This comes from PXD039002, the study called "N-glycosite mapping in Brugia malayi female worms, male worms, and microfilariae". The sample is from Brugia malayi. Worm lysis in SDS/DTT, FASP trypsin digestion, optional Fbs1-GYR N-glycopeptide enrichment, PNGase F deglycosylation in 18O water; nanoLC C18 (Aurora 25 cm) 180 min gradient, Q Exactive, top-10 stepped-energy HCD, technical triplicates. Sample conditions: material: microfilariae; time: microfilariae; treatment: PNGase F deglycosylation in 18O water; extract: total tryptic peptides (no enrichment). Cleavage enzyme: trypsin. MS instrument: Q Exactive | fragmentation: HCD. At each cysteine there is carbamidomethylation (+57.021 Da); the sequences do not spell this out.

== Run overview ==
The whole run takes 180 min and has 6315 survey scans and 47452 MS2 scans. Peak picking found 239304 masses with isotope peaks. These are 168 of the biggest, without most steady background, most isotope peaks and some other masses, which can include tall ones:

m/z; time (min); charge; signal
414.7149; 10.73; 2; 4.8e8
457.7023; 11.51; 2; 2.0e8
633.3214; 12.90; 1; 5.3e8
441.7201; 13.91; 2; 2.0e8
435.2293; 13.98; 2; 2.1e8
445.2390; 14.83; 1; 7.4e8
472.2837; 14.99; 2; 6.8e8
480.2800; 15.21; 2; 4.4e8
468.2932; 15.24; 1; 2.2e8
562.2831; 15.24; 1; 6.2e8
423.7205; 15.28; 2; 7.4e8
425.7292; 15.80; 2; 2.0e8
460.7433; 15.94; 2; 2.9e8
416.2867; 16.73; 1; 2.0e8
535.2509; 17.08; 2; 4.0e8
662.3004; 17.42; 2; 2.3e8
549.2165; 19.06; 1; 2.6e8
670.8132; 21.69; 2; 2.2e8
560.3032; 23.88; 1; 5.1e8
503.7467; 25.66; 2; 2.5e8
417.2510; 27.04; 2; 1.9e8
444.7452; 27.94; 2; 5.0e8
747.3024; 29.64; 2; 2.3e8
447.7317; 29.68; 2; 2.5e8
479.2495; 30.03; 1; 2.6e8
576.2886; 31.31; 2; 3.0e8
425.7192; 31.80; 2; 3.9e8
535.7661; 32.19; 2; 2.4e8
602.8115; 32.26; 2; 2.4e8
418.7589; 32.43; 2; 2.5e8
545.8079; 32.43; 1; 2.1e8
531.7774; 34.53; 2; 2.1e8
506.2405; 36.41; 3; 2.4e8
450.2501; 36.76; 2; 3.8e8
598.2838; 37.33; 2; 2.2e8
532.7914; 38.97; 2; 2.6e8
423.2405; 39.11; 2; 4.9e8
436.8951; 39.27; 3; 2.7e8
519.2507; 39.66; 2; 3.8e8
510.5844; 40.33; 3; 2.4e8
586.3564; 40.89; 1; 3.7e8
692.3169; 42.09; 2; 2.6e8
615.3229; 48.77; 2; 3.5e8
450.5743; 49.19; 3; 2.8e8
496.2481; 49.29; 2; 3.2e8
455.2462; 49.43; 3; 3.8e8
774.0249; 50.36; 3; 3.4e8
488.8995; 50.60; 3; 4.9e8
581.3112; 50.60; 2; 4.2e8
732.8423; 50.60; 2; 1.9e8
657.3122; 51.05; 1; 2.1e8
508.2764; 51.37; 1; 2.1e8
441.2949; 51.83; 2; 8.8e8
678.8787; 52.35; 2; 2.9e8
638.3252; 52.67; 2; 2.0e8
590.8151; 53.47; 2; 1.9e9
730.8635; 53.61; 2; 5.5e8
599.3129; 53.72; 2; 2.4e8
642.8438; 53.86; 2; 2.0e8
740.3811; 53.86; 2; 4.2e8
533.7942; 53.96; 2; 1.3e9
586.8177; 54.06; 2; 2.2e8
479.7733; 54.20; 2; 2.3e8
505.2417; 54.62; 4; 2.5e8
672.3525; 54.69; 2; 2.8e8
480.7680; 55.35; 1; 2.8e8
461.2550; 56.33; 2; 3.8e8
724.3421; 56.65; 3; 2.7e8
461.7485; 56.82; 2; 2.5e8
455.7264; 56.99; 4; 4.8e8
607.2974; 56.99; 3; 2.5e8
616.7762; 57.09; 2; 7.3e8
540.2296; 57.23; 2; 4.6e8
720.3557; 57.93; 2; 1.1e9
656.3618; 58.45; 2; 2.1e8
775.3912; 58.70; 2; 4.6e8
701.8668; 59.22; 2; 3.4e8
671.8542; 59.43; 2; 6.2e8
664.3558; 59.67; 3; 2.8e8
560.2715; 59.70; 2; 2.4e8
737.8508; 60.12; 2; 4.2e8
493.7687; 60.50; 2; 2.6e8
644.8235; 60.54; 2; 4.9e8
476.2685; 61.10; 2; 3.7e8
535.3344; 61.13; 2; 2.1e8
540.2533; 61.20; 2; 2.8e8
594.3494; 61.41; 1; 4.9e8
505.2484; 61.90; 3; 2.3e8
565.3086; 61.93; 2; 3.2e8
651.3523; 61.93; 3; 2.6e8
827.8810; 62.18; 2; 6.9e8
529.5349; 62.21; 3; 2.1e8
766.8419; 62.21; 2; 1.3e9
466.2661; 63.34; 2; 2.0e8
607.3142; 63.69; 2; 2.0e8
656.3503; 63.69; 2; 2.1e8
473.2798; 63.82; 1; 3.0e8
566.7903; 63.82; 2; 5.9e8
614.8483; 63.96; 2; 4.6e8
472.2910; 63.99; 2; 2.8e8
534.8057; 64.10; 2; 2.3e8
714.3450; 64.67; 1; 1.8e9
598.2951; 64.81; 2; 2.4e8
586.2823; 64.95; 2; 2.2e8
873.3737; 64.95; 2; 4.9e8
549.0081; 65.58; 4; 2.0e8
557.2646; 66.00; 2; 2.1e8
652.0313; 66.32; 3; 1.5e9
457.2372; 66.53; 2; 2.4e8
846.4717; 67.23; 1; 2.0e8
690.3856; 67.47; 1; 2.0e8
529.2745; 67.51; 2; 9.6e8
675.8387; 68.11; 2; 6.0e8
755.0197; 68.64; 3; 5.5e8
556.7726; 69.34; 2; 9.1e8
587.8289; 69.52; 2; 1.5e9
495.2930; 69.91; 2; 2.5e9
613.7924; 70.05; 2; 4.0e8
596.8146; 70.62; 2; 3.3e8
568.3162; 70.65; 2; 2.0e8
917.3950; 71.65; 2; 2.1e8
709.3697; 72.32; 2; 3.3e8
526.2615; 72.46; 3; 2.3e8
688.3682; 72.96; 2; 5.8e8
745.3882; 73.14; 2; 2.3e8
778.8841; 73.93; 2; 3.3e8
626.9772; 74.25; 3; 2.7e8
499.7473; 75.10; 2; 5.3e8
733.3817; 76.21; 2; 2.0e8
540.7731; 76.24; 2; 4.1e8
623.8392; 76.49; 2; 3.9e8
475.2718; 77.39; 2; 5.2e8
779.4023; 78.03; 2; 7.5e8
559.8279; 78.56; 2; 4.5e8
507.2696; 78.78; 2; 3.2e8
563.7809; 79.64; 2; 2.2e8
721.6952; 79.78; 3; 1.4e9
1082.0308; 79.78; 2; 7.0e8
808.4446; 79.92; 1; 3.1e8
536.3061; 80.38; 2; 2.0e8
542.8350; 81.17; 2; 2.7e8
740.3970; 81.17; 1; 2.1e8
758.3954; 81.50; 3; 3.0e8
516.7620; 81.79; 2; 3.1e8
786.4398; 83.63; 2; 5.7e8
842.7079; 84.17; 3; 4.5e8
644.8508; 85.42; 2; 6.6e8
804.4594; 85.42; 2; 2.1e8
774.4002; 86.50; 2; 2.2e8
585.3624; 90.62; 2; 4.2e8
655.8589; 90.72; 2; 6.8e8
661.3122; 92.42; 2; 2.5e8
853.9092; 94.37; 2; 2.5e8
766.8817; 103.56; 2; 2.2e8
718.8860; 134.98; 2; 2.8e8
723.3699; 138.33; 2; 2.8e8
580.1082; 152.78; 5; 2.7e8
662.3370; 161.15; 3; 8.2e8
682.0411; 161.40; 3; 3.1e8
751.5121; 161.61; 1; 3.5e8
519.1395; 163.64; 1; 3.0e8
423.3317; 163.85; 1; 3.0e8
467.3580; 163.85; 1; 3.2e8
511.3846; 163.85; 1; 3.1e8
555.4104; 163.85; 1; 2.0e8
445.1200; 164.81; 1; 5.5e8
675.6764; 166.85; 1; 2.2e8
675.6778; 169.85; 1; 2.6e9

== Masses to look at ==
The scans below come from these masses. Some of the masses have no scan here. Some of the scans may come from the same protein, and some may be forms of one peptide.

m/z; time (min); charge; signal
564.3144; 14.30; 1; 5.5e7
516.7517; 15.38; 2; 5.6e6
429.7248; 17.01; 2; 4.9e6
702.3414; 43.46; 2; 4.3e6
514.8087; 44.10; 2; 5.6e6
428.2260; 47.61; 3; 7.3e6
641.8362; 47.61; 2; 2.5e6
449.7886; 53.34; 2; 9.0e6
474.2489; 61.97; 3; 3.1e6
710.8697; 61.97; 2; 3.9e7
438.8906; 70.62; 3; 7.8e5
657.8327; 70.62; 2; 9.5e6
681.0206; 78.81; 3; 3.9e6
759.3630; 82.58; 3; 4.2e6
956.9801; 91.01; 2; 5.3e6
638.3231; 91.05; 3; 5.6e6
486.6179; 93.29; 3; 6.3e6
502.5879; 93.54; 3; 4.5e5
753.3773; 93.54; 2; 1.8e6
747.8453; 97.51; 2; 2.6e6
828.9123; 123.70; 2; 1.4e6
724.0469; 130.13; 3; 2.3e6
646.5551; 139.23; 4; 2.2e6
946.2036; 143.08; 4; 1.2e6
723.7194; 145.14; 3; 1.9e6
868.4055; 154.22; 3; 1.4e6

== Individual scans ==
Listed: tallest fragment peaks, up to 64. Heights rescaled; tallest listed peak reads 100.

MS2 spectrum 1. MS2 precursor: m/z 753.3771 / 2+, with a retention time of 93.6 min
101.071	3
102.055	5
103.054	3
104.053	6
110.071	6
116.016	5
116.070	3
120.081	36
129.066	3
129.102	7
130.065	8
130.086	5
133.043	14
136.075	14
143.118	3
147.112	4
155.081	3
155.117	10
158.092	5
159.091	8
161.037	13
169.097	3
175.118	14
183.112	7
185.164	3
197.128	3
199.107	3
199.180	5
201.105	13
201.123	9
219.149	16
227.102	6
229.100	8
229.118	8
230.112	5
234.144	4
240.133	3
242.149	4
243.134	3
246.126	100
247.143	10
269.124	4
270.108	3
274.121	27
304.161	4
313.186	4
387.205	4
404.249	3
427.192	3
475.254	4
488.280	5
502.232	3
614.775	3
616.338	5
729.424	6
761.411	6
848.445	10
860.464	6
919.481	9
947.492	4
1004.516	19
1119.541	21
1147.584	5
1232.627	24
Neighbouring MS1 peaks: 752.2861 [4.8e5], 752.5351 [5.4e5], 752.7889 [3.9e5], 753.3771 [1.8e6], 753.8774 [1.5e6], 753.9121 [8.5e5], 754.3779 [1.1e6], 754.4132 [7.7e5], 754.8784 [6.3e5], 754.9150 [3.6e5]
Assignments: y(1) at 175.12 | y(2) at 304.16 | y(4) at 488.28 | y(5) at 616.34 | y(6) at 729.42 | y(7) at 860.46 | y(8) at 947.49 | y(9) at 1004.52 | y(10) at 1119.54 | y(11) at 1232.63 | b(2) at 274.12 | b(3) at 387.21 | b(4) at 502.23 | y(1)-NH3 at 158.09 | a(1) at 133.04 | a(2) at 246.13 | int ID-CO at 201.12 | int ID at 229.12 | int LQ at 242.15 | int IE at 243.13 | int LQA at 313.19 | imm Q at 101.07 | imm E at 102.06 | imm M at 104.05
Suggested sequence: CIIDGSMLQAIER [almost certain]

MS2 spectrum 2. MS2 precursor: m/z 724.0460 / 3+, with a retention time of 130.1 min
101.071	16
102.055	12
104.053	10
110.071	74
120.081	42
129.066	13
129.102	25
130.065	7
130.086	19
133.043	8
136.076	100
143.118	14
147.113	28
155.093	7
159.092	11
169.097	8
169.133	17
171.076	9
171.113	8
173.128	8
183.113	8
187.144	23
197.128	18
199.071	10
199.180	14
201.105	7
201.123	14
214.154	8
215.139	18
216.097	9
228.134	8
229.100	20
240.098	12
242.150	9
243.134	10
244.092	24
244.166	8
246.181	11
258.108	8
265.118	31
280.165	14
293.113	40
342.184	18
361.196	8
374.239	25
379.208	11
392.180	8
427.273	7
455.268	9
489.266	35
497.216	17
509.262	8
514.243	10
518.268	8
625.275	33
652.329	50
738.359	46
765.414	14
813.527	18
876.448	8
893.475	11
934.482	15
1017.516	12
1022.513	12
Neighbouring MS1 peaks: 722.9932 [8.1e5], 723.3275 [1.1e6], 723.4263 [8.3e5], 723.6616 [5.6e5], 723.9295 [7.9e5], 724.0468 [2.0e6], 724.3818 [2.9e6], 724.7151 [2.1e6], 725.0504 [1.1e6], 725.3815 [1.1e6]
Assignments: y(1) at 147.11 | y(2) at 246.18 | y(4) at 374.24 | y(5) at 489.27 | y(6) at 652.33 | y(7) at 765.41 | y(8) at 893.48 | y(9) at 1022.51 | b(4) at 497.22 | b(5) at 625.28 | b(6) at 738.36 | b(8) at 934.48 | b(9)^2 at 518.27 | y(1)-H2O at 129.10 | y(1)-NH3 at 130.09 | y(8)-NH3 at 876.45 | b(9)-H2O at 1017.52 | b(9)-H2O^2 at 509.26 | int GA at 129.07 | int AV-CO at 143.12 | int PV-CO at 169.13 | int AV at 171.11 | int VT-CO at 173.13 | int VT-H2O at 183.11 | int TL-CO at 187.14 | int PV at 197.13 | int VT at 201.12 | int QL-CO at 214.15 | int TL at 215.14 | int GAV at 228.13 | int EQ-H2O at 240.10 | int QL at 242.15 | int LE at 243.13 | int N(deam)GA at 244.09 | int EQ at 258.11 | int IHQ at 379.21 | int LYN(deam) at 392.18 | imm Q at 101.07 | imm E at 102.06 | imm M at 104.05 | imm H at 110.07 | imm Y at 136.08
Suggested sequence: DMIHQLPVTLEQLYN(deam)GAVK [almost certain]

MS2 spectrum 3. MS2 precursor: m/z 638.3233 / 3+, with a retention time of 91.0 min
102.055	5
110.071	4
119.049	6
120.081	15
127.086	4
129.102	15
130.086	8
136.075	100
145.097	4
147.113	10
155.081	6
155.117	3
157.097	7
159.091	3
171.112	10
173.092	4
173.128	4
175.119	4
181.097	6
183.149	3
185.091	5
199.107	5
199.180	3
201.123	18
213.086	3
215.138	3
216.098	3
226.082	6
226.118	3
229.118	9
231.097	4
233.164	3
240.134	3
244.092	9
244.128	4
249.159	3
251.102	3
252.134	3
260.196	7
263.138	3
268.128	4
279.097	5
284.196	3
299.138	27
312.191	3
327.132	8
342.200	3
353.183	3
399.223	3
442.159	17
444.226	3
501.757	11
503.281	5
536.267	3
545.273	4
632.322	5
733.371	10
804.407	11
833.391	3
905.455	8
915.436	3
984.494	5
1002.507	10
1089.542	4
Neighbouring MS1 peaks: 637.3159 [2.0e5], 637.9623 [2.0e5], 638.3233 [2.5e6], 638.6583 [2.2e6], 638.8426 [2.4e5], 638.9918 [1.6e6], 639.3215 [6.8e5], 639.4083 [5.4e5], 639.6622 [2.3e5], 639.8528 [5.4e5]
Assignments: y(1) at 147.11 | y(2) at 260.20 | y(4) at 503.28 | y(5) at 632.32 | y(6) at 733.37 | y(7) at 804.41 | y(8) at 905.46 | y(9) at 1002.51 | y(9)^2 at 501.76 | y(10) at 1089.54 | y(10)^2 at 545.27 | b(2) at 327.13 | b(3) at 442.16 | y(1)-H2O at 129.10 | y(1)-NH3 at 130.09 | y(8)-H2O^2 at 444.23 | y(9)-H2O at 984.49 | y(10)-H2O^2 at 536.27 | a(2) at 299.14 | int TA-CO at 145.10 | int TA-H2O at 155.08 | int GV at 157.10 | int LG at 171.11 | int TA at 173.09 | int PT-H2O at 181.10 | int SP at 185.09 | int PT at 199.11 | int DI-CO at 201.12 | int TE-H2O at 213.09 | int EN-CO at 216.10 | int EN-H2O at 226.08 | int GVS-H2O at 226.12 | int DI at 229.12 | int TE at 231.10 | int EN at 244.09 | int GVS at 244.13 | int YD-CO at 251.10 | int YD at 279.10 | int ILG at 284.20 | int DIL at 342.20 | int DILG at 399.22 | imm E at 102.06 | imm Y at 136.08
Suggested sequence: YYDILGVSPTATENELK [almost certain]

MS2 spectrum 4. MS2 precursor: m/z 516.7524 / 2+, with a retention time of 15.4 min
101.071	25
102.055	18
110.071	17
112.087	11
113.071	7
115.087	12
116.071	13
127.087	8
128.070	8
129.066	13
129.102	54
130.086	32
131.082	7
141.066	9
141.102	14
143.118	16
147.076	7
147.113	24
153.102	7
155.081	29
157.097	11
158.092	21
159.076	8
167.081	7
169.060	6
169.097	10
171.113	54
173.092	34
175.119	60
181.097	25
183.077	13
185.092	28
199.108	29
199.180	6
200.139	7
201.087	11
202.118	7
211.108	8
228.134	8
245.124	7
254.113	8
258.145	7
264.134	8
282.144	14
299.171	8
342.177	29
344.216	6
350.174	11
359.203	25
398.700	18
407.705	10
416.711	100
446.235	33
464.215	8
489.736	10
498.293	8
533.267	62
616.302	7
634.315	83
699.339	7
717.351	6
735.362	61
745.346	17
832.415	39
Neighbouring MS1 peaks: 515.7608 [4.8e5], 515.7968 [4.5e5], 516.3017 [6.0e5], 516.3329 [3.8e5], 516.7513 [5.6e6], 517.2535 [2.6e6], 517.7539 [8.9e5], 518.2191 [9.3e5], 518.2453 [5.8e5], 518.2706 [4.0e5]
Assignments: y(1) at 175.12 | y(3) at 359.20 | y(4) at 446.24 | y(5) at 533.27 | y(6) at 634.32 | y(7) at 735.36 | y(8) at 832.42 | y(8)^2 at 416.71 | b(2) at 201.09 | y(1)-NH3 at 158.09 | y(2)-NH3 at 245.12 | y(3)-NH3 at 342.18 | y(6)-H2O at 616.30 | y(7)-H2O at 717.35 | y(8)-H2O^2 at 407.71 | b(2)-H2O at 183.08 | a(1) at 102.06 | a(2) at 173.09 | int AP-CO at 141.10 | int SP-CO at 157.10 | int SP-H2O at 167.08 | int AP at 169.10 | int PT-CO at 171.11 | int PT-H2O at 181.10 | int SP at 185.09 | int PT at 199.11 | imm R-NH3 at 112.09
Suggested sequence: EAPTTSSPSR [almost certain]

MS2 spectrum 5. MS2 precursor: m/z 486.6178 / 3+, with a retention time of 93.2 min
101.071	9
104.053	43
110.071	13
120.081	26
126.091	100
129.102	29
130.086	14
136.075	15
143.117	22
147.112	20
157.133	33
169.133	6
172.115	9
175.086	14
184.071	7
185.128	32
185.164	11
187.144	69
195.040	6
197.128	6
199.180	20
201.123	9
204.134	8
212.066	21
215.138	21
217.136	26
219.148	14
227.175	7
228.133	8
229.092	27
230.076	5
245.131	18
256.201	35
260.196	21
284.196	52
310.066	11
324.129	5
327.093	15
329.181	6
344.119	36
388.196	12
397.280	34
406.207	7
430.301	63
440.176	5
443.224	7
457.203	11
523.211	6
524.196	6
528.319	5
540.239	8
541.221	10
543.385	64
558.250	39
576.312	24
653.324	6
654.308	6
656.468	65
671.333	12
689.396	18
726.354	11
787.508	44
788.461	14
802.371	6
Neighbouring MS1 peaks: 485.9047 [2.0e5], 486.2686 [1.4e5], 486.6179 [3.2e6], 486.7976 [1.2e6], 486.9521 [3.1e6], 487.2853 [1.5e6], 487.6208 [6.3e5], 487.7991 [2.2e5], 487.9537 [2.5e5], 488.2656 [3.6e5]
Assignments: no ion series assigned
Suggested sequence: not identified

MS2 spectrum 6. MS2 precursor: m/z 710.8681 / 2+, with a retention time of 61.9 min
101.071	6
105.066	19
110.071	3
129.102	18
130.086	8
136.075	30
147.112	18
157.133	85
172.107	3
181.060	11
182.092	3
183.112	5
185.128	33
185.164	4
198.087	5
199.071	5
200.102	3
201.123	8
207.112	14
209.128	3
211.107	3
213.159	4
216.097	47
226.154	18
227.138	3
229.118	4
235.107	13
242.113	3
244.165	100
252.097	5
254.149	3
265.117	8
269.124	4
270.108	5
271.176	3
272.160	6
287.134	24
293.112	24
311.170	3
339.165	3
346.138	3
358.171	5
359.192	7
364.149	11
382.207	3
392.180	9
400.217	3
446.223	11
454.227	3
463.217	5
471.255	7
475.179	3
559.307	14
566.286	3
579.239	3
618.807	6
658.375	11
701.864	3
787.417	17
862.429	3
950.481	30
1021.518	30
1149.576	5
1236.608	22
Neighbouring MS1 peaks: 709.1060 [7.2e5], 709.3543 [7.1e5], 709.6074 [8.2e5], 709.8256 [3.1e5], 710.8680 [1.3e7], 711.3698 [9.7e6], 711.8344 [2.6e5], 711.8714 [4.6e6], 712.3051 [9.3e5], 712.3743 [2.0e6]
Assignments: y(1) at 147.11 | y(2) at 244.17 | y(3) at 359.19 | y(4) at 446.22 | y(5) at 559.31 | y(6) at 658.38 | y(7) at 787.42 | y(8) at 950.48 | y(9) at 1021.52 | y(10) at 1149.58 | y(11) at 1236.61 | y(11)^2 at 618.81 | b(2) at 185.13 | b(3) at 272.16 | b(4) at 400.22 | b(5) at 471.26 | b(8) at 862.43 | y(1)-H2O at 129.10 | y(1)-NH3 at 130.09 | y(2)-H2O at 226.15 | y(2)-NH3 at 227.14 | y(10)-H2O^2 at 566.29 | b(3)-H2O at 254.15 | b(4)-H2O at 382.21 | b(5)-NH3 at 454.23 | a(2) at 157.13 | precursor-H2O^2 at 701.86 | int QA-CO at 172.11 | int IS-H2O at 183.11 | int VL-CO at 185.16 | int SQ-H2O at 198.09 | int QA at 200.10 | int IS at 201.12 | int AY-CO at 207.11 | int EV-H2O at 211.11 | int VL at 213.16 | int SQ at 216.10 | int EV at 229.12 | int AY at 235.11 | int YE-CO at 265.12 | int SQA-H2O at 269.12 | int SQA at 287.13 | int YE at 293.11 | int AYE-H2O at 346.14 | int AYE at 364.15 | int YEV at 392.18 | int AYEV at 463.22 | imm Q at 101.07 | imm Y at 136.08
Suggested sequence: AISQAYEVLSDPK [almost certain]

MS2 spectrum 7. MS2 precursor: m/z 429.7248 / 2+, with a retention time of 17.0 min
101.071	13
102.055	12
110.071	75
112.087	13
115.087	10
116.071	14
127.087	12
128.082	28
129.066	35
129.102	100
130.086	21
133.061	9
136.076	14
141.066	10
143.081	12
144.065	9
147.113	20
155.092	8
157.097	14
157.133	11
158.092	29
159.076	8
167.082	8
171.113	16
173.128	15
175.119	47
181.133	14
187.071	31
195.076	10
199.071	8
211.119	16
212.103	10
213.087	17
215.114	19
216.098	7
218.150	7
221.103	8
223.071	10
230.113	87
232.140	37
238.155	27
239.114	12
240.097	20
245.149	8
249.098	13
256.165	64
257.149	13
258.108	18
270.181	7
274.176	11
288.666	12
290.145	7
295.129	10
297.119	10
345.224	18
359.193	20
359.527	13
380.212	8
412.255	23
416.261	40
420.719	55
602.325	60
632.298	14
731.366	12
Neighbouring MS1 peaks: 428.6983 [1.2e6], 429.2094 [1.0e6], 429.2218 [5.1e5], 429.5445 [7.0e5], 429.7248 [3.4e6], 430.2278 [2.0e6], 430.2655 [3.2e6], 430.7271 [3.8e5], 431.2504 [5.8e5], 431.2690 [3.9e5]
Assignments: y(1) at 175.12 | y(2) at 232.14 | y(3) at 345.22 | y(4) at 416.26 | y(6) at 602.33 | y(1)-NH3 at 158.09 | y(2)-NH3 at 215.11 | b(2)-H2O at 239.11 | b(2)-NH3 at 240.10 | b(3)-NH3 at 297.12 | a(1) at 101.07 | precursor-H2O^2 at 420.72 | int GEA at 258.11 | imm E at 102.06 | imm R-NH3 at 112.09
Suggested sequence: QQGEAIGR [almost certain]

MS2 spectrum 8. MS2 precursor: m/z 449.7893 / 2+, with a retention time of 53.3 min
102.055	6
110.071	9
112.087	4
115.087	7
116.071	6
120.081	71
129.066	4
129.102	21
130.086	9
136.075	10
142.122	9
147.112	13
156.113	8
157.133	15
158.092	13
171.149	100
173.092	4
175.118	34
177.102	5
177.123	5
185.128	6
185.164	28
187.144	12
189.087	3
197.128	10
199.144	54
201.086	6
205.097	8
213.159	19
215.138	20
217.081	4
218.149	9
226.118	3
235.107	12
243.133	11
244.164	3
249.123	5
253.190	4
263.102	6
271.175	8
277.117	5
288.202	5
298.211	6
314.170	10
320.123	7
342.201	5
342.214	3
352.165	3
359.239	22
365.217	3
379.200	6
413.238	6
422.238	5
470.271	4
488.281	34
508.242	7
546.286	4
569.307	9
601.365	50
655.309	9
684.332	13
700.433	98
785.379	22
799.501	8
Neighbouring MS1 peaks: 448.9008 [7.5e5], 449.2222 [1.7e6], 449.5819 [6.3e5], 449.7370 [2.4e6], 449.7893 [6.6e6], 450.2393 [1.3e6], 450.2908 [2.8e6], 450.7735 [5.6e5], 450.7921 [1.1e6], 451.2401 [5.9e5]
Assignments: y(1) at 175.12 | y(2) at 288.20 | y(3) at 359.24 | y(4) at 488.28 | y(5) at 601.37 | y(6) at 700.43 | y(7) at 799.50 | b(2) at 199.14 | b(3) at 298.21 | y(1)-NH3 at 158.09 | y(2)-NH3 at 271.18 | y(3)-NH3 at 342.21 | y(4)-H2O at 470.27 | a(2) at 171.15 | int AI-CO at 157.13 | int EA-CO at 173.09 | int AI at 185.13 | int VI-CO at 185.16 | int EA at 201.09 | int VI at 213.16 | int IE-CO at 215.14 | int IE at 243.13 | int IEA at 314.17 | int VIE at 342.20 | int VIEA at 413.24 | imm E at 102.06 | imm R-NH3 at 112.09
Suggested sequence: VVVIEAIR [almost certain]

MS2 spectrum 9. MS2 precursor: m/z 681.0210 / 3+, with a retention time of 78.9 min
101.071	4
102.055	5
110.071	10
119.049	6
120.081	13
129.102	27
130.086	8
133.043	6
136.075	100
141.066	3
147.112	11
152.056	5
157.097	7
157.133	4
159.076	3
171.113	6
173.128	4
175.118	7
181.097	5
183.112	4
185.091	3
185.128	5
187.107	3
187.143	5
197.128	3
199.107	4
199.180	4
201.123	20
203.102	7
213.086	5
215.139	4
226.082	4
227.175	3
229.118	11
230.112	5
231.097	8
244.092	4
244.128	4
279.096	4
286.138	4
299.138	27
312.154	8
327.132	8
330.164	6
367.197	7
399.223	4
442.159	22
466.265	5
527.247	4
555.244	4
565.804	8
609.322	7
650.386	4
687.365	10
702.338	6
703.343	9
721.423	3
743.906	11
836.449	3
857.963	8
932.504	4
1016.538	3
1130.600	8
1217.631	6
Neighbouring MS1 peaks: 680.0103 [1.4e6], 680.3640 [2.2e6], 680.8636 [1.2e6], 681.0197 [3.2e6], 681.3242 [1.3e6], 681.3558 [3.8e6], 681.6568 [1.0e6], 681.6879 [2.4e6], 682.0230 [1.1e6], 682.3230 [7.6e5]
Relative to scan 3, the neutral mass is about 128.09 Da heavier. Recurring here: scan 3's b(2), b(3) and y(1). Moved by the same mass, divided by the ion's charge: scan 3's y(7) to 932.50 (y(8) here), y(9) to 1130.60 (y(10) here), y(9)^2 to 565.80 (y(10)^2 here), y(10) to 1217.63 (y(11) here), y(10)^2 to 609.32 (y(11)^2 here).
Assignments: y(1) at 147.11 | y(8) at 932.50 | y(10) at 1130.60 | y(10)^2 at 565.80 | y(11) at 1217.63 | y(11)^2 at 609.32 | y(13)^2 at 687.37 | y(14)^2 at 743.91 | y(16)^2 at 857.96 | b(2) at 327.13 | b(3) at 442.16 | b(4) at 555.24 | y(1)-H2O at 129.10 | y(1)-NH3 at 130.09 | a(2) at 299.14 | a(4) at 527.25 | int GV at 157.10 | int LG at 171.11 | int PT-H2O at 181.10 | int SP at 185.09 | int VS at 187.11 | int PT at 199.11 | int IL-CO at 199.18 | int DI-CO at 201.12 | int TE-CO at 203.10 | int TE-H2O at 213.09 | int EN-H2O at 226.08 | int IL at 227.18 | int DI at 229.12 | int TE at 231.10 | int EN at 244.09 | int GVS at 244.13 | int YD at 279.10 | int SPT at 286.14 | int DILG at 399.22 | imm E at 102.06 | imm Y at 136.08
Suggested sequence: YYDILGVSPTATENELKK [highly likely]

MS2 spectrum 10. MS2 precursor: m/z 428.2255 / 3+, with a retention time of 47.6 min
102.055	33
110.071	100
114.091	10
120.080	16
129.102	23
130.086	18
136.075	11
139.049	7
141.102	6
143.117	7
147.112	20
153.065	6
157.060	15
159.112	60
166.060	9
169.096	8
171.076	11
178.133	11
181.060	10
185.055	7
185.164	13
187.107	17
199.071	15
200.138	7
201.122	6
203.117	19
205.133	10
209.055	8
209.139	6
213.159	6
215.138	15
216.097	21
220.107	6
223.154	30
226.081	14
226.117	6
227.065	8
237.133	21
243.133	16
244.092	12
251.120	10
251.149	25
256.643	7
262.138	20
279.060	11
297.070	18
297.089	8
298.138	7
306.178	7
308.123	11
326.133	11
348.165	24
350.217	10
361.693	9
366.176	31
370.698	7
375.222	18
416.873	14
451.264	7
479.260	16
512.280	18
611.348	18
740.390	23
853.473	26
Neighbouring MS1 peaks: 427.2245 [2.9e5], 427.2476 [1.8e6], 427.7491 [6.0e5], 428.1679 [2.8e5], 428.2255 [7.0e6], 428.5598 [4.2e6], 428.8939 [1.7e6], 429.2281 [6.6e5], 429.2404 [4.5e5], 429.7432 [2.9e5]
Assignments: y(1) at 147.11 | y(2) at 262.14 | y(3) at 375.22 | y(4) at 512.28 | y(4)^2 at 256.64 | y(5) at 611.35 | y(5)^2 at 306.18 | y(6) at 740.39 | y(6)^2 at 370.70 | y(7) at 853.47 | b(2) at 244.09 | y(1)-H2O at 129.10 | y(1)-NH3 at 130.09 | y(6)-H2O^2 at 361.69 | b(2)-H2O at 226.08 | b(2)-NH3 at 227.07 | a(2) at 216.10 | int EVH-H2O at 348.17 | int VHI at 350.22 | int EVH at 366.18 | int LEVH at 479.26 | imm E at 102.06 | imm H at 110.07
Suggested sequence: NESVLEVHIDK [almost certain]

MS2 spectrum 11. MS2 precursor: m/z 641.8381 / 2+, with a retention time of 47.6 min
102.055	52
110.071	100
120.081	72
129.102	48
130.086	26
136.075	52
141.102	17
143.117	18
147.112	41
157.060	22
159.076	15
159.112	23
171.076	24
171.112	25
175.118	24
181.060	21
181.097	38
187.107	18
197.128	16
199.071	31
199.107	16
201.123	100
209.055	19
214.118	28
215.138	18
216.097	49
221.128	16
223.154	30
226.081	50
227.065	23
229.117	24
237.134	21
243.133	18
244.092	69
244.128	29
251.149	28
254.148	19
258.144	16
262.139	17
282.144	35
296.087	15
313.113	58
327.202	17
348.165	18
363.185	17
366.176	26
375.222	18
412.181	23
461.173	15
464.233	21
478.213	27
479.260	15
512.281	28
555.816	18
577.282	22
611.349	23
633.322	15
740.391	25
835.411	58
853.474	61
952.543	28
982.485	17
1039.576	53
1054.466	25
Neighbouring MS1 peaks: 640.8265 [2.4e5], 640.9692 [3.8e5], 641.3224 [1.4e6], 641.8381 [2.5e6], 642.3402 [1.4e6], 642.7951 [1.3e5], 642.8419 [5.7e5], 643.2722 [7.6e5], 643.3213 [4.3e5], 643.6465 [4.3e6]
The same neutral mass as scan 10, in a different charge state and at about the same time. Recurring here: that scan's b(2), y(1), y(2), y(3), y(4), y(5), y(6) and y(7).
Assignments: y(1) at 147.11 | y(2) at 262.14 | y(3) at 375.22 | y(4) at 512.28 | y(5) at 611.35 | y(6) at 740.39 | y(7) at 853.47 | y(8) at 952.54 | y(9) at 1039.58 | b(2) at 244.09 | y(1)-H2O at 129.10 | y(1)-NH3 at 130.09 | y(2)-H2O at 244.13 | b(2)-H2O at 226.08 | b(2)-NH3 at 227.07 | b(3)-H2O at 313.11 | b(4)-H2O at 412.18 | a(2) at 216.10 | precursor-NH3^2 at 633.32 | int EVH-H2O at 348.17 | int EVH at 366.18 | int LEVH at 479.26 | imm E at 102.06 | imm H at 110.07
Suggested sequence: NESVLEVHIDK [almost certain]

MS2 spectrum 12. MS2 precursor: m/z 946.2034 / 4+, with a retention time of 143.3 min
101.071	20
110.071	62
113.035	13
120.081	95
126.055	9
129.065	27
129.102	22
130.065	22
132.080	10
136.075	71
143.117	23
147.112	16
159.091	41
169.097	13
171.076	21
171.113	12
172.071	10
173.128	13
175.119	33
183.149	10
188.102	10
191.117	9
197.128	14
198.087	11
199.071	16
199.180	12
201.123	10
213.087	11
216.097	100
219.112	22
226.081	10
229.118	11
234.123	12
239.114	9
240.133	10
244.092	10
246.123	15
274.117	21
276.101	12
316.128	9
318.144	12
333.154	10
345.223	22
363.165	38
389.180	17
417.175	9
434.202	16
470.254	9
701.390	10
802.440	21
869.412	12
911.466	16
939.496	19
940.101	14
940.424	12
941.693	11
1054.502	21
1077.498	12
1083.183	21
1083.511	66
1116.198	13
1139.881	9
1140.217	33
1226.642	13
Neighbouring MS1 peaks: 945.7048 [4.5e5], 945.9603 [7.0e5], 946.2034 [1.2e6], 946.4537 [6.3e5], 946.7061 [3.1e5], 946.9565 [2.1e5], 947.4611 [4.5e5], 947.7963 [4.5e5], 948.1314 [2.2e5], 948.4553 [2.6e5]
Assignments: y(1) at 175.12 | y(3) at 345.22 | y(6) at 701.39 | y(7) at 802.44 | y(8) at 939.50 | y(8)^2 at 470.25 | y(11) at 1226.64 | y(28)^3 at 1083.18 | y(29)^3 at 1116.20 | y(30)^3 at 1139.88 | b(2) at 216.10 | b(3) at 363.17 | b(4) at 434.20 | b(2)-H2O at 198.09 | b(2)-NH3 at 199.07 | b(4)-NH3 at 417.18 | a(2) at 188.10 | int AV-CO at 143.12 | int AV at 171.11 | int LS-CO at 173.13 | int FA-CO at 191.12 | int LS at 201.12 | int FA at 219.11 | int NE-H2O at 226.08 | int HT at 239.11 | int NE at 244.09 | int SW-CO at 246.12 | int SW at 274.12 | int WE at 316.13 | int NFA at 333.15 | imm Q at 101.07 | imm H at 110.07 | imm F at 120.08 | imm Y at 136.08 | imm W at 159.09 | y(28)^3 isotope at 1083.51 | y(30)^3 isotope at 1140.22
Suggested sequence: TNFAVSWEQIGDRNENEDTYALSTVHTLQDAVR at M+2 [more likely than not]

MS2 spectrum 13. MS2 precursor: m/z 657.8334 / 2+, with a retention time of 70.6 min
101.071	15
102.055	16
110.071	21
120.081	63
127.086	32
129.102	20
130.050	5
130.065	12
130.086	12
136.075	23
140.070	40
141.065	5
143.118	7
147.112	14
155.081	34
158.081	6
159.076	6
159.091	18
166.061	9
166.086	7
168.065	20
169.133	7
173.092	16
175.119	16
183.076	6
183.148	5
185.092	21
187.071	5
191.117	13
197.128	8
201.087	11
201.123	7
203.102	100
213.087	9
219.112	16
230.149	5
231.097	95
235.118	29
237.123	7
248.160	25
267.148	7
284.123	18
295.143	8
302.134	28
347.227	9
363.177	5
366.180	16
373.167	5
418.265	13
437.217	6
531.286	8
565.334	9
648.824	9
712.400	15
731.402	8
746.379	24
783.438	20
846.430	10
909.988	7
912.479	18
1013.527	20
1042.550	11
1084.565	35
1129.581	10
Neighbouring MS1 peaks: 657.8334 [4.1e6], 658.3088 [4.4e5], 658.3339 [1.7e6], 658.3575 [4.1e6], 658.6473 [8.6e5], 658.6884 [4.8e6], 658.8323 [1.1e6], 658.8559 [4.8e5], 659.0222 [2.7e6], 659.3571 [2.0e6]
Assignments: y(1) at 147.11 | y(2) at 248.16 | y(3) at 347.23 | y(4) at 418.27 | y(5) at 565.33 | y(6) at 712.40 | y(7) at 783.44 | y(8) at 912.48 | y(9) at 1013.53 | y(10) at 1084.57 | b(2) at 231.10 | b(3) at 302.13 | y(1)-H2O at 129.10 | y(1)-NH3 at 130.09 | y(2)-H2O at 230.15 | b(2)-H2O at 213.09 | b(3)-H2O at 284.12 | a(2) at 203.10 | precursor-H2O^2 at 648.82 | int AT at 173.09 | int EA-H2O at 183.08 | int AF-CO at 191.12 | int EA at 201.09 | int VT at 201.12 | int AF at 219.11 | int FF-CO at 267.15 | int FF at 295.14 | int AFF at 366.18 | int AFFA at 437.22 | imm E at 102.06 | imm F at 120.08
Suggested sequence: TEATEAFFAVTK [almost certain]
Apparently also in the isolation window: GPLTIPHQSPVDTVQLDR (3+, m/z 658.35): b(2) at 155.08 | y(1) at 175.12 | y(4) at 531.29 | y(6) at 731.40 | y(7) at 846.43 | y(9) at 1042.55 | y(10) at 1129.58

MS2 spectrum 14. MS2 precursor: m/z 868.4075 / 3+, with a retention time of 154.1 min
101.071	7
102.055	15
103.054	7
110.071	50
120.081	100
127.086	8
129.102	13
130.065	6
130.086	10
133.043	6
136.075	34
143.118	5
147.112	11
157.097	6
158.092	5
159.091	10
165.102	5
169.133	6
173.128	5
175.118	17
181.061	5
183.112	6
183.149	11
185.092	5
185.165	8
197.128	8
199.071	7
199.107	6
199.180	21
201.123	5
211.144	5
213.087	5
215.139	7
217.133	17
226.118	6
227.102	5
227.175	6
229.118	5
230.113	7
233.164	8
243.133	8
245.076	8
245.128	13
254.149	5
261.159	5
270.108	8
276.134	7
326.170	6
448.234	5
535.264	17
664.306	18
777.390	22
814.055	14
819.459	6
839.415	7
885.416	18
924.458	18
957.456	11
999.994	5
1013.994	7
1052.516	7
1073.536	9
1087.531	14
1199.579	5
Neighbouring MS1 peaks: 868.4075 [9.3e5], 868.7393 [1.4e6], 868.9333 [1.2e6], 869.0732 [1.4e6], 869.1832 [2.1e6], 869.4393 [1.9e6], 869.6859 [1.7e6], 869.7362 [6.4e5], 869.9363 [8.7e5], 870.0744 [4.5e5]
Assignments: y(1) at 175.12 | y(3) at 448.23 | y(4) at 535.26 | y(5) at 664.31 | y(6) at 777.39 | y(7) at 924.46 | y(8) at 1052.52 | y(9) at 1199.58 | b(2) at 227.18 | y(1)-NH3 at 158.09 | a(2) at 199.18 | int AGT at 230.11 | imm Q at 101.07 | imm E at 102.06 | imm F at 120.08 | imm C(cam) at 133.04
Suggested sequence: LIEDDEAGTESPFFQFIESCLR [highly likely]

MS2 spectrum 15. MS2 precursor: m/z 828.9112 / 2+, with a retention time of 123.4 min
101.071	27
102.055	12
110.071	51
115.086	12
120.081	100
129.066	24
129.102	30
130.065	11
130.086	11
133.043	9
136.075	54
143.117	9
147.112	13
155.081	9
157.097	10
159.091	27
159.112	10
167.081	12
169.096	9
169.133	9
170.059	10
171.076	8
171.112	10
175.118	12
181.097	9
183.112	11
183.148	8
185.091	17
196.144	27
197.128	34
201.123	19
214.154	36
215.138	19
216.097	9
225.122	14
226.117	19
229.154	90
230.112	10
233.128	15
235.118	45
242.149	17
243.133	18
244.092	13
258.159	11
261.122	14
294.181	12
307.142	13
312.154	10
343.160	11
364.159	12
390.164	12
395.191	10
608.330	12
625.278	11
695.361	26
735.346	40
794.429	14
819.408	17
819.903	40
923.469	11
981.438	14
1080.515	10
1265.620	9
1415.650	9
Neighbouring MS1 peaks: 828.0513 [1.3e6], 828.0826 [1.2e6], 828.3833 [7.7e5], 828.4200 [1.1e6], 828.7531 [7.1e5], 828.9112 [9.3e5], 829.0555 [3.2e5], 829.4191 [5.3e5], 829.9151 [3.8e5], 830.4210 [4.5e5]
Assignments: y(1) at 147.11 | y(2) at 294.18 | y(5) at 625.28 | y(8) at 981.44 | y(9) at 1080.52 | y(12) at 1415.65 | b(2) at 242.15 | y(1)-H2O at 129.10 | y(1)-NH3 at 130.09 | b(2)-NH3 at 225.12 | b(3)-NH3 at 312.15 | a(1) at 101.07 | a(2) at 214.15 | precursor-H2O^2 at 819.90 | int VNE at 343.16 | imm E at 102.06 | imm F at 120.08
Suggested sequence: QISTFVNEISDEFK [highly likely]

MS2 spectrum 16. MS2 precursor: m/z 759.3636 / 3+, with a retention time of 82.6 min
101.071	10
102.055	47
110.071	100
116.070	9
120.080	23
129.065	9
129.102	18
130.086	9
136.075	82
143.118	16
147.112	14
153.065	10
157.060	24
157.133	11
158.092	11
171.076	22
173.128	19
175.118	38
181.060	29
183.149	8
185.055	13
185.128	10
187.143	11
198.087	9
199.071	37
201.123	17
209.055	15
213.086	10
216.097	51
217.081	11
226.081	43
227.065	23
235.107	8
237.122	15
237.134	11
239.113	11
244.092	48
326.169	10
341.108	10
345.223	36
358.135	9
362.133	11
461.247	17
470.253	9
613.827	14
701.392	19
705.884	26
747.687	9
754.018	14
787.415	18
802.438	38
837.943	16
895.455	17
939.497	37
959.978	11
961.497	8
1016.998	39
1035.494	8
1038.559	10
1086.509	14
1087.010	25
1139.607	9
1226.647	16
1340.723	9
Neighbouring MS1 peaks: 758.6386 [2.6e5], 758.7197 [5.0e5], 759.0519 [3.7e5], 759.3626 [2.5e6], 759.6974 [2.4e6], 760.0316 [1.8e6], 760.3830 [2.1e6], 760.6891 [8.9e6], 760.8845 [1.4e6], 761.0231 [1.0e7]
Assignments: y(1) at 175.12 | y(3) at 345.22 | y(6) at 701.39 | y(7) at 802.44 | y(8) at 939.50 | y(8)^2 at 470.25 | y(9) at 1038.56 | y(10) at 1139.61 | y(11) at 1226.65 | y(11)^2 at 613.83 | y(13)^2 at 705.88 | y(14)^2 at 787.42 | y(15)^2 at 837.94 | y(16)^2 at 895.46 | y(17)^2 at 959.98 | y(18)^2 at 1017.00 | b(2) at 244.09 | b(3) at 358.14 | y(1)-NH3 at 158.09 | y(8)-H2O^2 at 461.25 | b(2)-H2O at 226.08 | b(2)-NH3 at 227.07 | b(3)-NH3 at 341.11 | a(2) at 216.10 | int AL-CO at 157.13 | int LS-CO at 173.13 | int AL at 185.13 | int DT-H2O at 199.07 | int LS at 201.12 | int DT at 217.08 | int YA at 235.11 | int VH at 237.13 | int HT at 239.11 | imm Q at 101.07 | imm E at 102.06 | imm H at 110.07 | imm Y at 136.08
Suggested sequence: NENEDTYALSTVHTLQDAVR [almost certain]

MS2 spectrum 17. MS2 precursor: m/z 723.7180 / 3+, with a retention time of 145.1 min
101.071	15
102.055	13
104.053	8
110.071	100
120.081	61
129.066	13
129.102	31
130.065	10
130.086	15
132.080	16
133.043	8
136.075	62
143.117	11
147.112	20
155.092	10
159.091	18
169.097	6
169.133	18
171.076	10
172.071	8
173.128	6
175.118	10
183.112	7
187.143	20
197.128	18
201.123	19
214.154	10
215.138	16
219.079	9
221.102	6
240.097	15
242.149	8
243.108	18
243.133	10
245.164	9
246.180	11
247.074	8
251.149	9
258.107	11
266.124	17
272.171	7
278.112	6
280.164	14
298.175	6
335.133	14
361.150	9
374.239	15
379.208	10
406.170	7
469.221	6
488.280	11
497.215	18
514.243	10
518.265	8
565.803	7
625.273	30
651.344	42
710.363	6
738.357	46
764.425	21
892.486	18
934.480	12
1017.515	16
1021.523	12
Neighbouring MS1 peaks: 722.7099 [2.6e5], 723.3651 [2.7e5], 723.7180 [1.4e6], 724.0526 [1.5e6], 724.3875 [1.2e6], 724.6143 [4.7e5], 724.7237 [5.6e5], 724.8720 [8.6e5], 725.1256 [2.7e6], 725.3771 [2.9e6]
Relative to scan 2, this peptide measures about 0.98 Da lighter. Recurring here: that scan's b(4), b(5), b(6), b(8), b(9)^2, y(1), y(2) and y(4). Moved by the same mass: that scan's y(5) to 488.28, y(6) to 651.34, y(7) to 764.43, y(8) to 892.49, y(9) to 1021.52.
Assignments: y(1) at 147.11 | y(2) at 246.18 | y(4) at 374.24 | y(5) at 488.28 | y(6) at 651.34 | y(7) at 764.43 | y(8) at 892.49 | y(9) at 1021.52 | b(2) at 247.07 | b(4) at 497.22 | b(5) at 625.27 | b(6) at 738.36 | b(8) at 934.48 | b(9)^2 at 518.27 | y(1)-H2O at 129.10 | y(1)-NH3 at 130.09 | b(9)-H2O at 1017.52 | b(10)-H2O^2 at 565.80 | a(2) at 219.08 | a(4) at 469.22 | a(6) at 710.36 | int GA at 129.07 | int PV-CO at 169.13 | int NG at 172.07 | int VT-CO at 173.13 | int VT-H2O at 183.11 | int TL-CO at 187.14 | int PV at 197.13 | int VT at 201.12 | int QL-CO at 214.15 | int TL at 215.14 | int EQ-H2O at 240.10 | int QL at 242.15 | int NGA at 243.11 | int LE at 243.13 | int IH at 251.15 | int EQ at 258.11 | int HQ at 266.12 | int YN at 278.11 | int PVT-H2O at 280.16 | int PVT at 298.18 | int YNG at 335.13 | int IHQ at 379.21 | int YNGA at 406.17 | imm Q at 101.07 | imm E at 102.06 | imm M at 104.05 | imm H at 110.07 | imm Y at 136.08
Suggested sequence: DMIHQLPVTLEQLYNGAVK [almost certain]

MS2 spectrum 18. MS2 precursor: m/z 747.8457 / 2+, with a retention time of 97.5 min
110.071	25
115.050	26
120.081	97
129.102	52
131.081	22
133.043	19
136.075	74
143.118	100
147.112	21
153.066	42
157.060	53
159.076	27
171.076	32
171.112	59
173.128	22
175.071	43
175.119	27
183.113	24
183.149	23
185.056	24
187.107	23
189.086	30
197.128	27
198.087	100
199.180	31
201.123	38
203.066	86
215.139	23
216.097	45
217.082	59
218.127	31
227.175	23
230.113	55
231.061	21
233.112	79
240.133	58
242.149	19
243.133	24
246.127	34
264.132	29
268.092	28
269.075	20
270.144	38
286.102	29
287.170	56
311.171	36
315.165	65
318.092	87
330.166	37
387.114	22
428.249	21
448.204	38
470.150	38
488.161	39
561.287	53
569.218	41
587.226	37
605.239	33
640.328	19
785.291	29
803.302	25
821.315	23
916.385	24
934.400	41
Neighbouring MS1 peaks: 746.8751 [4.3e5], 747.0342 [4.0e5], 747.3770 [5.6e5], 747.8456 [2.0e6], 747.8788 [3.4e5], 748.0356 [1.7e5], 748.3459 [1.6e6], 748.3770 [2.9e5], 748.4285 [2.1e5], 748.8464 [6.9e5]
Assignments: y(2) at 233.11 | y(5) at 448.20 | y(6) at 561.29 | b(2) at 203.07 | b(3) at 318.09 | b(6) at 605.24 | b(8) at 821.32 | b(9) at 934.40 | b(2)-H2O at 185.06 | b(4)-H2O at 387.11 | b(5)-H2O at 488.16 | b(6)-H2O at 587.23 | b(8)-H2O at 803.30 | b(9)-H2O at 916.39 | a(2) at 175.07 | int GSA-H2O at 198.09 | int GSA at 216.10 | int GSAV at 315.17 | int SEI at 330.17
Suggested sequence: SDDSTVSEIIGSAVD [almost certain]

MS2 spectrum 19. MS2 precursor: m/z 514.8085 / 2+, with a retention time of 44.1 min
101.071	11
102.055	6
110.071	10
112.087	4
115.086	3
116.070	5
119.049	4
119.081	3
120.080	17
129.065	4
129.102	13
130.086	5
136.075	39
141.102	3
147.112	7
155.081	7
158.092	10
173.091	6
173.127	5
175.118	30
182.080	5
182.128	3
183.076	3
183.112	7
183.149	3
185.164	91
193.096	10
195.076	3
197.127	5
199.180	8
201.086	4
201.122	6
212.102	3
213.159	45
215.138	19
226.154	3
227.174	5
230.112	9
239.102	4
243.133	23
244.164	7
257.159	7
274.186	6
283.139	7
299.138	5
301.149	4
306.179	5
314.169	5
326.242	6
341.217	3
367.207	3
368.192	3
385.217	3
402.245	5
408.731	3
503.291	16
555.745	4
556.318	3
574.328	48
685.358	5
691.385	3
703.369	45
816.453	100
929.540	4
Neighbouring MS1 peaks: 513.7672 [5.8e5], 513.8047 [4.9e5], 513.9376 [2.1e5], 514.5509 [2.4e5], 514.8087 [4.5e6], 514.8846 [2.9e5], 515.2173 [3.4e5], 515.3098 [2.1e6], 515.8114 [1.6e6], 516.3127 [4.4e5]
Assignments: y(1) at 175.12 | y(2) at 274.19 | y(3) at 402.25 | y(4) at 503.29 | y(5) at 574.33 | y(6) at 703.37 | y(7) at 816.45 | y(7)^2 at 408.73 | y(8) at 929.54 | b(2) at 213.16 | b(3) at 326.24 | y(1)-NH3 at 158.09 | y(2)-NH3 at 257.16 | y(3)-NH3 at 385.22 | y(5)-H2O at 556.32 | y(6)-H2O at 685.36 | a(2) at 185.16 | int AT-H2O at 155.08 | int AT at 173.09 | int EA-H2O at 183.08 | int IL-CO at 199.18 | int EA at 201.09 | int TQ-H2O at 212.10 | int LE-CO at 215.14 | int IL at 227.17 | int TQ at 230.11 | int LE at 243.13 | int ATQ-H2O at 283.14 | int ATQ at 301.15 | int LEA at 314.17 | imm Q at 101.07 | imm E at 102.06 | imm R-NH3 at 112.09
Suggested sequence: VILEATQVR [almost certain]

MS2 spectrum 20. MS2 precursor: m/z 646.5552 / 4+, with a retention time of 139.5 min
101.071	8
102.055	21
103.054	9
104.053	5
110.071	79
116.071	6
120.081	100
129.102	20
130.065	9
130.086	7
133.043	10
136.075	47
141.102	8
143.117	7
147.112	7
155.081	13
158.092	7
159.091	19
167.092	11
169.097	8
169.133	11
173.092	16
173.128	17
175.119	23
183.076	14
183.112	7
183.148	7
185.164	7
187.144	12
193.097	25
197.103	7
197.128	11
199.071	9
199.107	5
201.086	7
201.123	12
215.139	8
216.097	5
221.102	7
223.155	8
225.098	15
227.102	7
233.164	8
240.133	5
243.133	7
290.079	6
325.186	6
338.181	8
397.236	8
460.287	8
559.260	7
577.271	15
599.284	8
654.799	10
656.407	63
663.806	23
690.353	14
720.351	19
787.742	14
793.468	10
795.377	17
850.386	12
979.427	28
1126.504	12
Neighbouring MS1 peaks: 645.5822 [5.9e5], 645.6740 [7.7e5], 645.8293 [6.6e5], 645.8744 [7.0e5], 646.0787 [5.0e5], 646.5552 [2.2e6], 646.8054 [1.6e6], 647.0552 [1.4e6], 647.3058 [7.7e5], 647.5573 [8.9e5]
Assignments: y(1) at 175.12 | y(4) at 460.29 | y(6) at 656.41 | y(7) at 793.47 | y(7)^2 at 397.24 | y(10)^2 at 599.28 | y(11)^2 at 663.81 | y(12)^2 at 720.35 | b(2) at 201.09 | y(1)-NH3 at 158.09 | y(11)-H2O^2 at 654.80 | b(2)-H2O at 183.08 | b(6)-H2O at 577.27 | b(7)-H2O at 690.35 | b(8)-H2O at 850.39 | b(9)-H2O at 979.43 | b(10)-H2O at 1126.50 | a(1) at 102.06 | a(2) at 173.09 | int PV-CO at 169.13 | int LS-CO at 173.13 | int LS-H2O at 183.11 | int SH-CO at 197.10 | int PV at 197.13 | int LS at 201.12 | int IE-CO at 215.14 | int SH at 225.10 | int IE at 243.13 | int CE at 290.08 | int LSH at 338.18 | imm H at 110.07 | imm F at 120.08 | imm C(cam) at 133.04
Suggested sequence: EAGLSHLCEFIEDCEHPVLATR [highly likely]

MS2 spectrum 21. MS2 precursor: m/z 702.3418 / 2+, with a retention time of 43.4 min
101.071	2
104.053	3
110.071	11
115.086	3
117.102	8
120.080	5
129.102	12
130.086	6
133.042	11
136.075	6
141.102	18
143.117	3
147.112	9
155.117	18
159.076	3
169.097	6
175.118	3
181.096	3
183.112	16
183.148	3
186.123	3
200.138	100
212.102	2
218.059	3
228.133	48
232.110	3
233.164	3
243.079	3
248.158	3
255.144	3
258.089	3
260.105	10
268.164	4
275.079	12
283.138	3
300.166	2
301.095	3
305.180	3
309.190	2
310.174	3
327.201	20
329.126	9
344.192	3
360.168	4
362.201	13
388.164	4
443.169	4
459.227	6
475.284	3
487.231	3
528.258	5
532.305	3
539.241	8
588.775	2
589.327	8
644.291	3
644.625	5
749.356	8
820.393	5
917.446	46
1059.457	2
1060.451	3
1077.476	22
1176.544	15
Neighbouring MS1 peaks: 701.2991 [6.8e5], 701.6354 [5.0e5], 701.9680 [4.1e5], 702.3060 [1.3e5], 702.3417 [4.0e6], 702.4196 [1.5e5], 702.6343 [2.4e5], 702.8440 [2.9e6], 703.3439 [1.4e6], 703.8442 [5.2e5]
Assignments: y(1) at 147.11 | y(2) at 248.16 | y(3) at 305.18 | y(4) at 362.20 | y(5) at 475.28 | y(6) at 532.31 | y(7) at 589.33 | y(8) at 749.36 | y(9) at 820.39 | y(10) at 917.45 | y(10)^2 at 459.23 | y(11) at 1077.48 | y(11)^2 at 539.24 | y(12) at 1176.54 | y(12)^2 at 588.78 | b(2) at 228.13 | b(3) at 327.20 | b(4) at 487.23 | y(1)-H2O at 129.10 | y(1)-NH3 at 130.09 | y(4)-H2O at 344.19 | y(11)-H2O at 1059.46 | y(11)-NH3 at 1060.45 | b(3)-H2O at 309.19 | b(3)-NH3 at 310.17 | a(2) at 200.14 | int PA-CO at 141.10 | int GT at 159.08 | int PA at 169.10 | int CG at 218.06 | int VC-CO at 232.11 | int CP at 258.09 | int VC at 260.11 | int CGG at 275.08 | int CPA at 329.13 | int CGGI at 388.16 | int PACGG at 443.17 | imm C(cam) at 133.04
Suggested sequence: NIVCPACGGIGGTK [almost certain]

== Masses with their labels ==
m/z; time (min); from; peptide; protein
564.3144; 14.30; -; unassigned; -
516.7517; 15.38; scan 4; EAPTTSSPSR; bma-copg-1
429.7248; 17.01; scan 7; QQGEAIGR; bma-copg-1
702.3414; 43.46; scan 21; NIVCPACGGIGGTK; bma-dnj-12
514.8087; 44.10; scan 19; VILEATQVR; bma-copg-1
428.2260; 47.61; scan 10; NESVLEVHIDK; bma-dnj-12
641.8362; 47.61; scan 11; NESVLEVHIDK; bma-dnj-12
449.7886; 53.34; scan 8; VVVIEAIR; bma-copg-1
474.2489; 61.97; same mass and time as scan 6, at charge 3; AISQAYEVLSDPK; bma-dnj-12
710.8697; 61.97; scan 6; AISQAYEVLSDPK; bma-dnj-12
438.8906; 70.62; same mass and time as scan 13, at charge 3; TEATEAFFAVTK; bma-copg-1
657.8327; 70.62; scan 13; TEATEAFFAVTK; bma-copg-1
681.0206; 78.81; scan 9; YYDILGVSPTATENELKK; bma-dnj-12
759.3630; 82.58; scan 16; NENEDTYALSTVHTLQDAVR; bma-copg-1
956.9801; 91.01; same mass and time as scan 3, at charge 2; YYDILGVSPTATENELK; bma-dnj-12
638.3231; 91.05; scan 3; YYDILGVSPTATENELK; bma-dnj-12
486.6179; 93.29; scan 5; unassigned; -
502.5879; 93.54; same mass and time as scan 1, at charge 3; CIIDGSMLQAIER; bma-copg-1
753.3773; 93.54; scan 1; CIIDGSMLQAIER; bma-copg-1
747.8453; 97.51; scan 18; SDDSTVSEIIGSAVD; bma-copg-1
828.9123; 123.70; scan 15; QISTFVNEISDEFK; bma-copg-1
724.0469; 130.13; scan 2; DMIHQLPVTLEQLYN(deam)GAVK; bma-dnj-12
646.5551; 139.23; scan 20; EAGLSHLCEFIEDCEHPVLATR; bma-copg-1
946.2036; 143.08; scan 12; TNFAVSWEQIGDRNENEDTYALSTVHTLQDAVR at M+2 (uncertain); bma-copg-1, if the peptide is right
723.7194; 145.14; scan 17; DMIHQLPVTLEQLYNGAVK; bma-dnj-12
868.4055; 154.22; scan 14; LIEDDEAGTESPFFQFIESCLR; bma-copg-1

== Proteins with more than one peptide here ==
- Scans 1, 4, 7, 8, 13, 14, 15, 16, 18, 19 and 20: 11 peptides of Gamma-coat protein (bma-copg-1, A0A0H5S9F9). These scans cover residues 66-85, 140-152, 249-270, 373-394, 443-464, 472-481, 490-498, 798-817 and 878-892 of its 892 residues. Scan 12 may belong here too.
- Scans 2, 3, 6, 9, 10, 11, 17 and 21: 6 peptides of BMA-DNJ-12 (bma-dnj-12, A0A0K0JCH0). These scans cover residues 7-24, 47-59, 108-126, 133-146 and 206-216 of its 390 residues.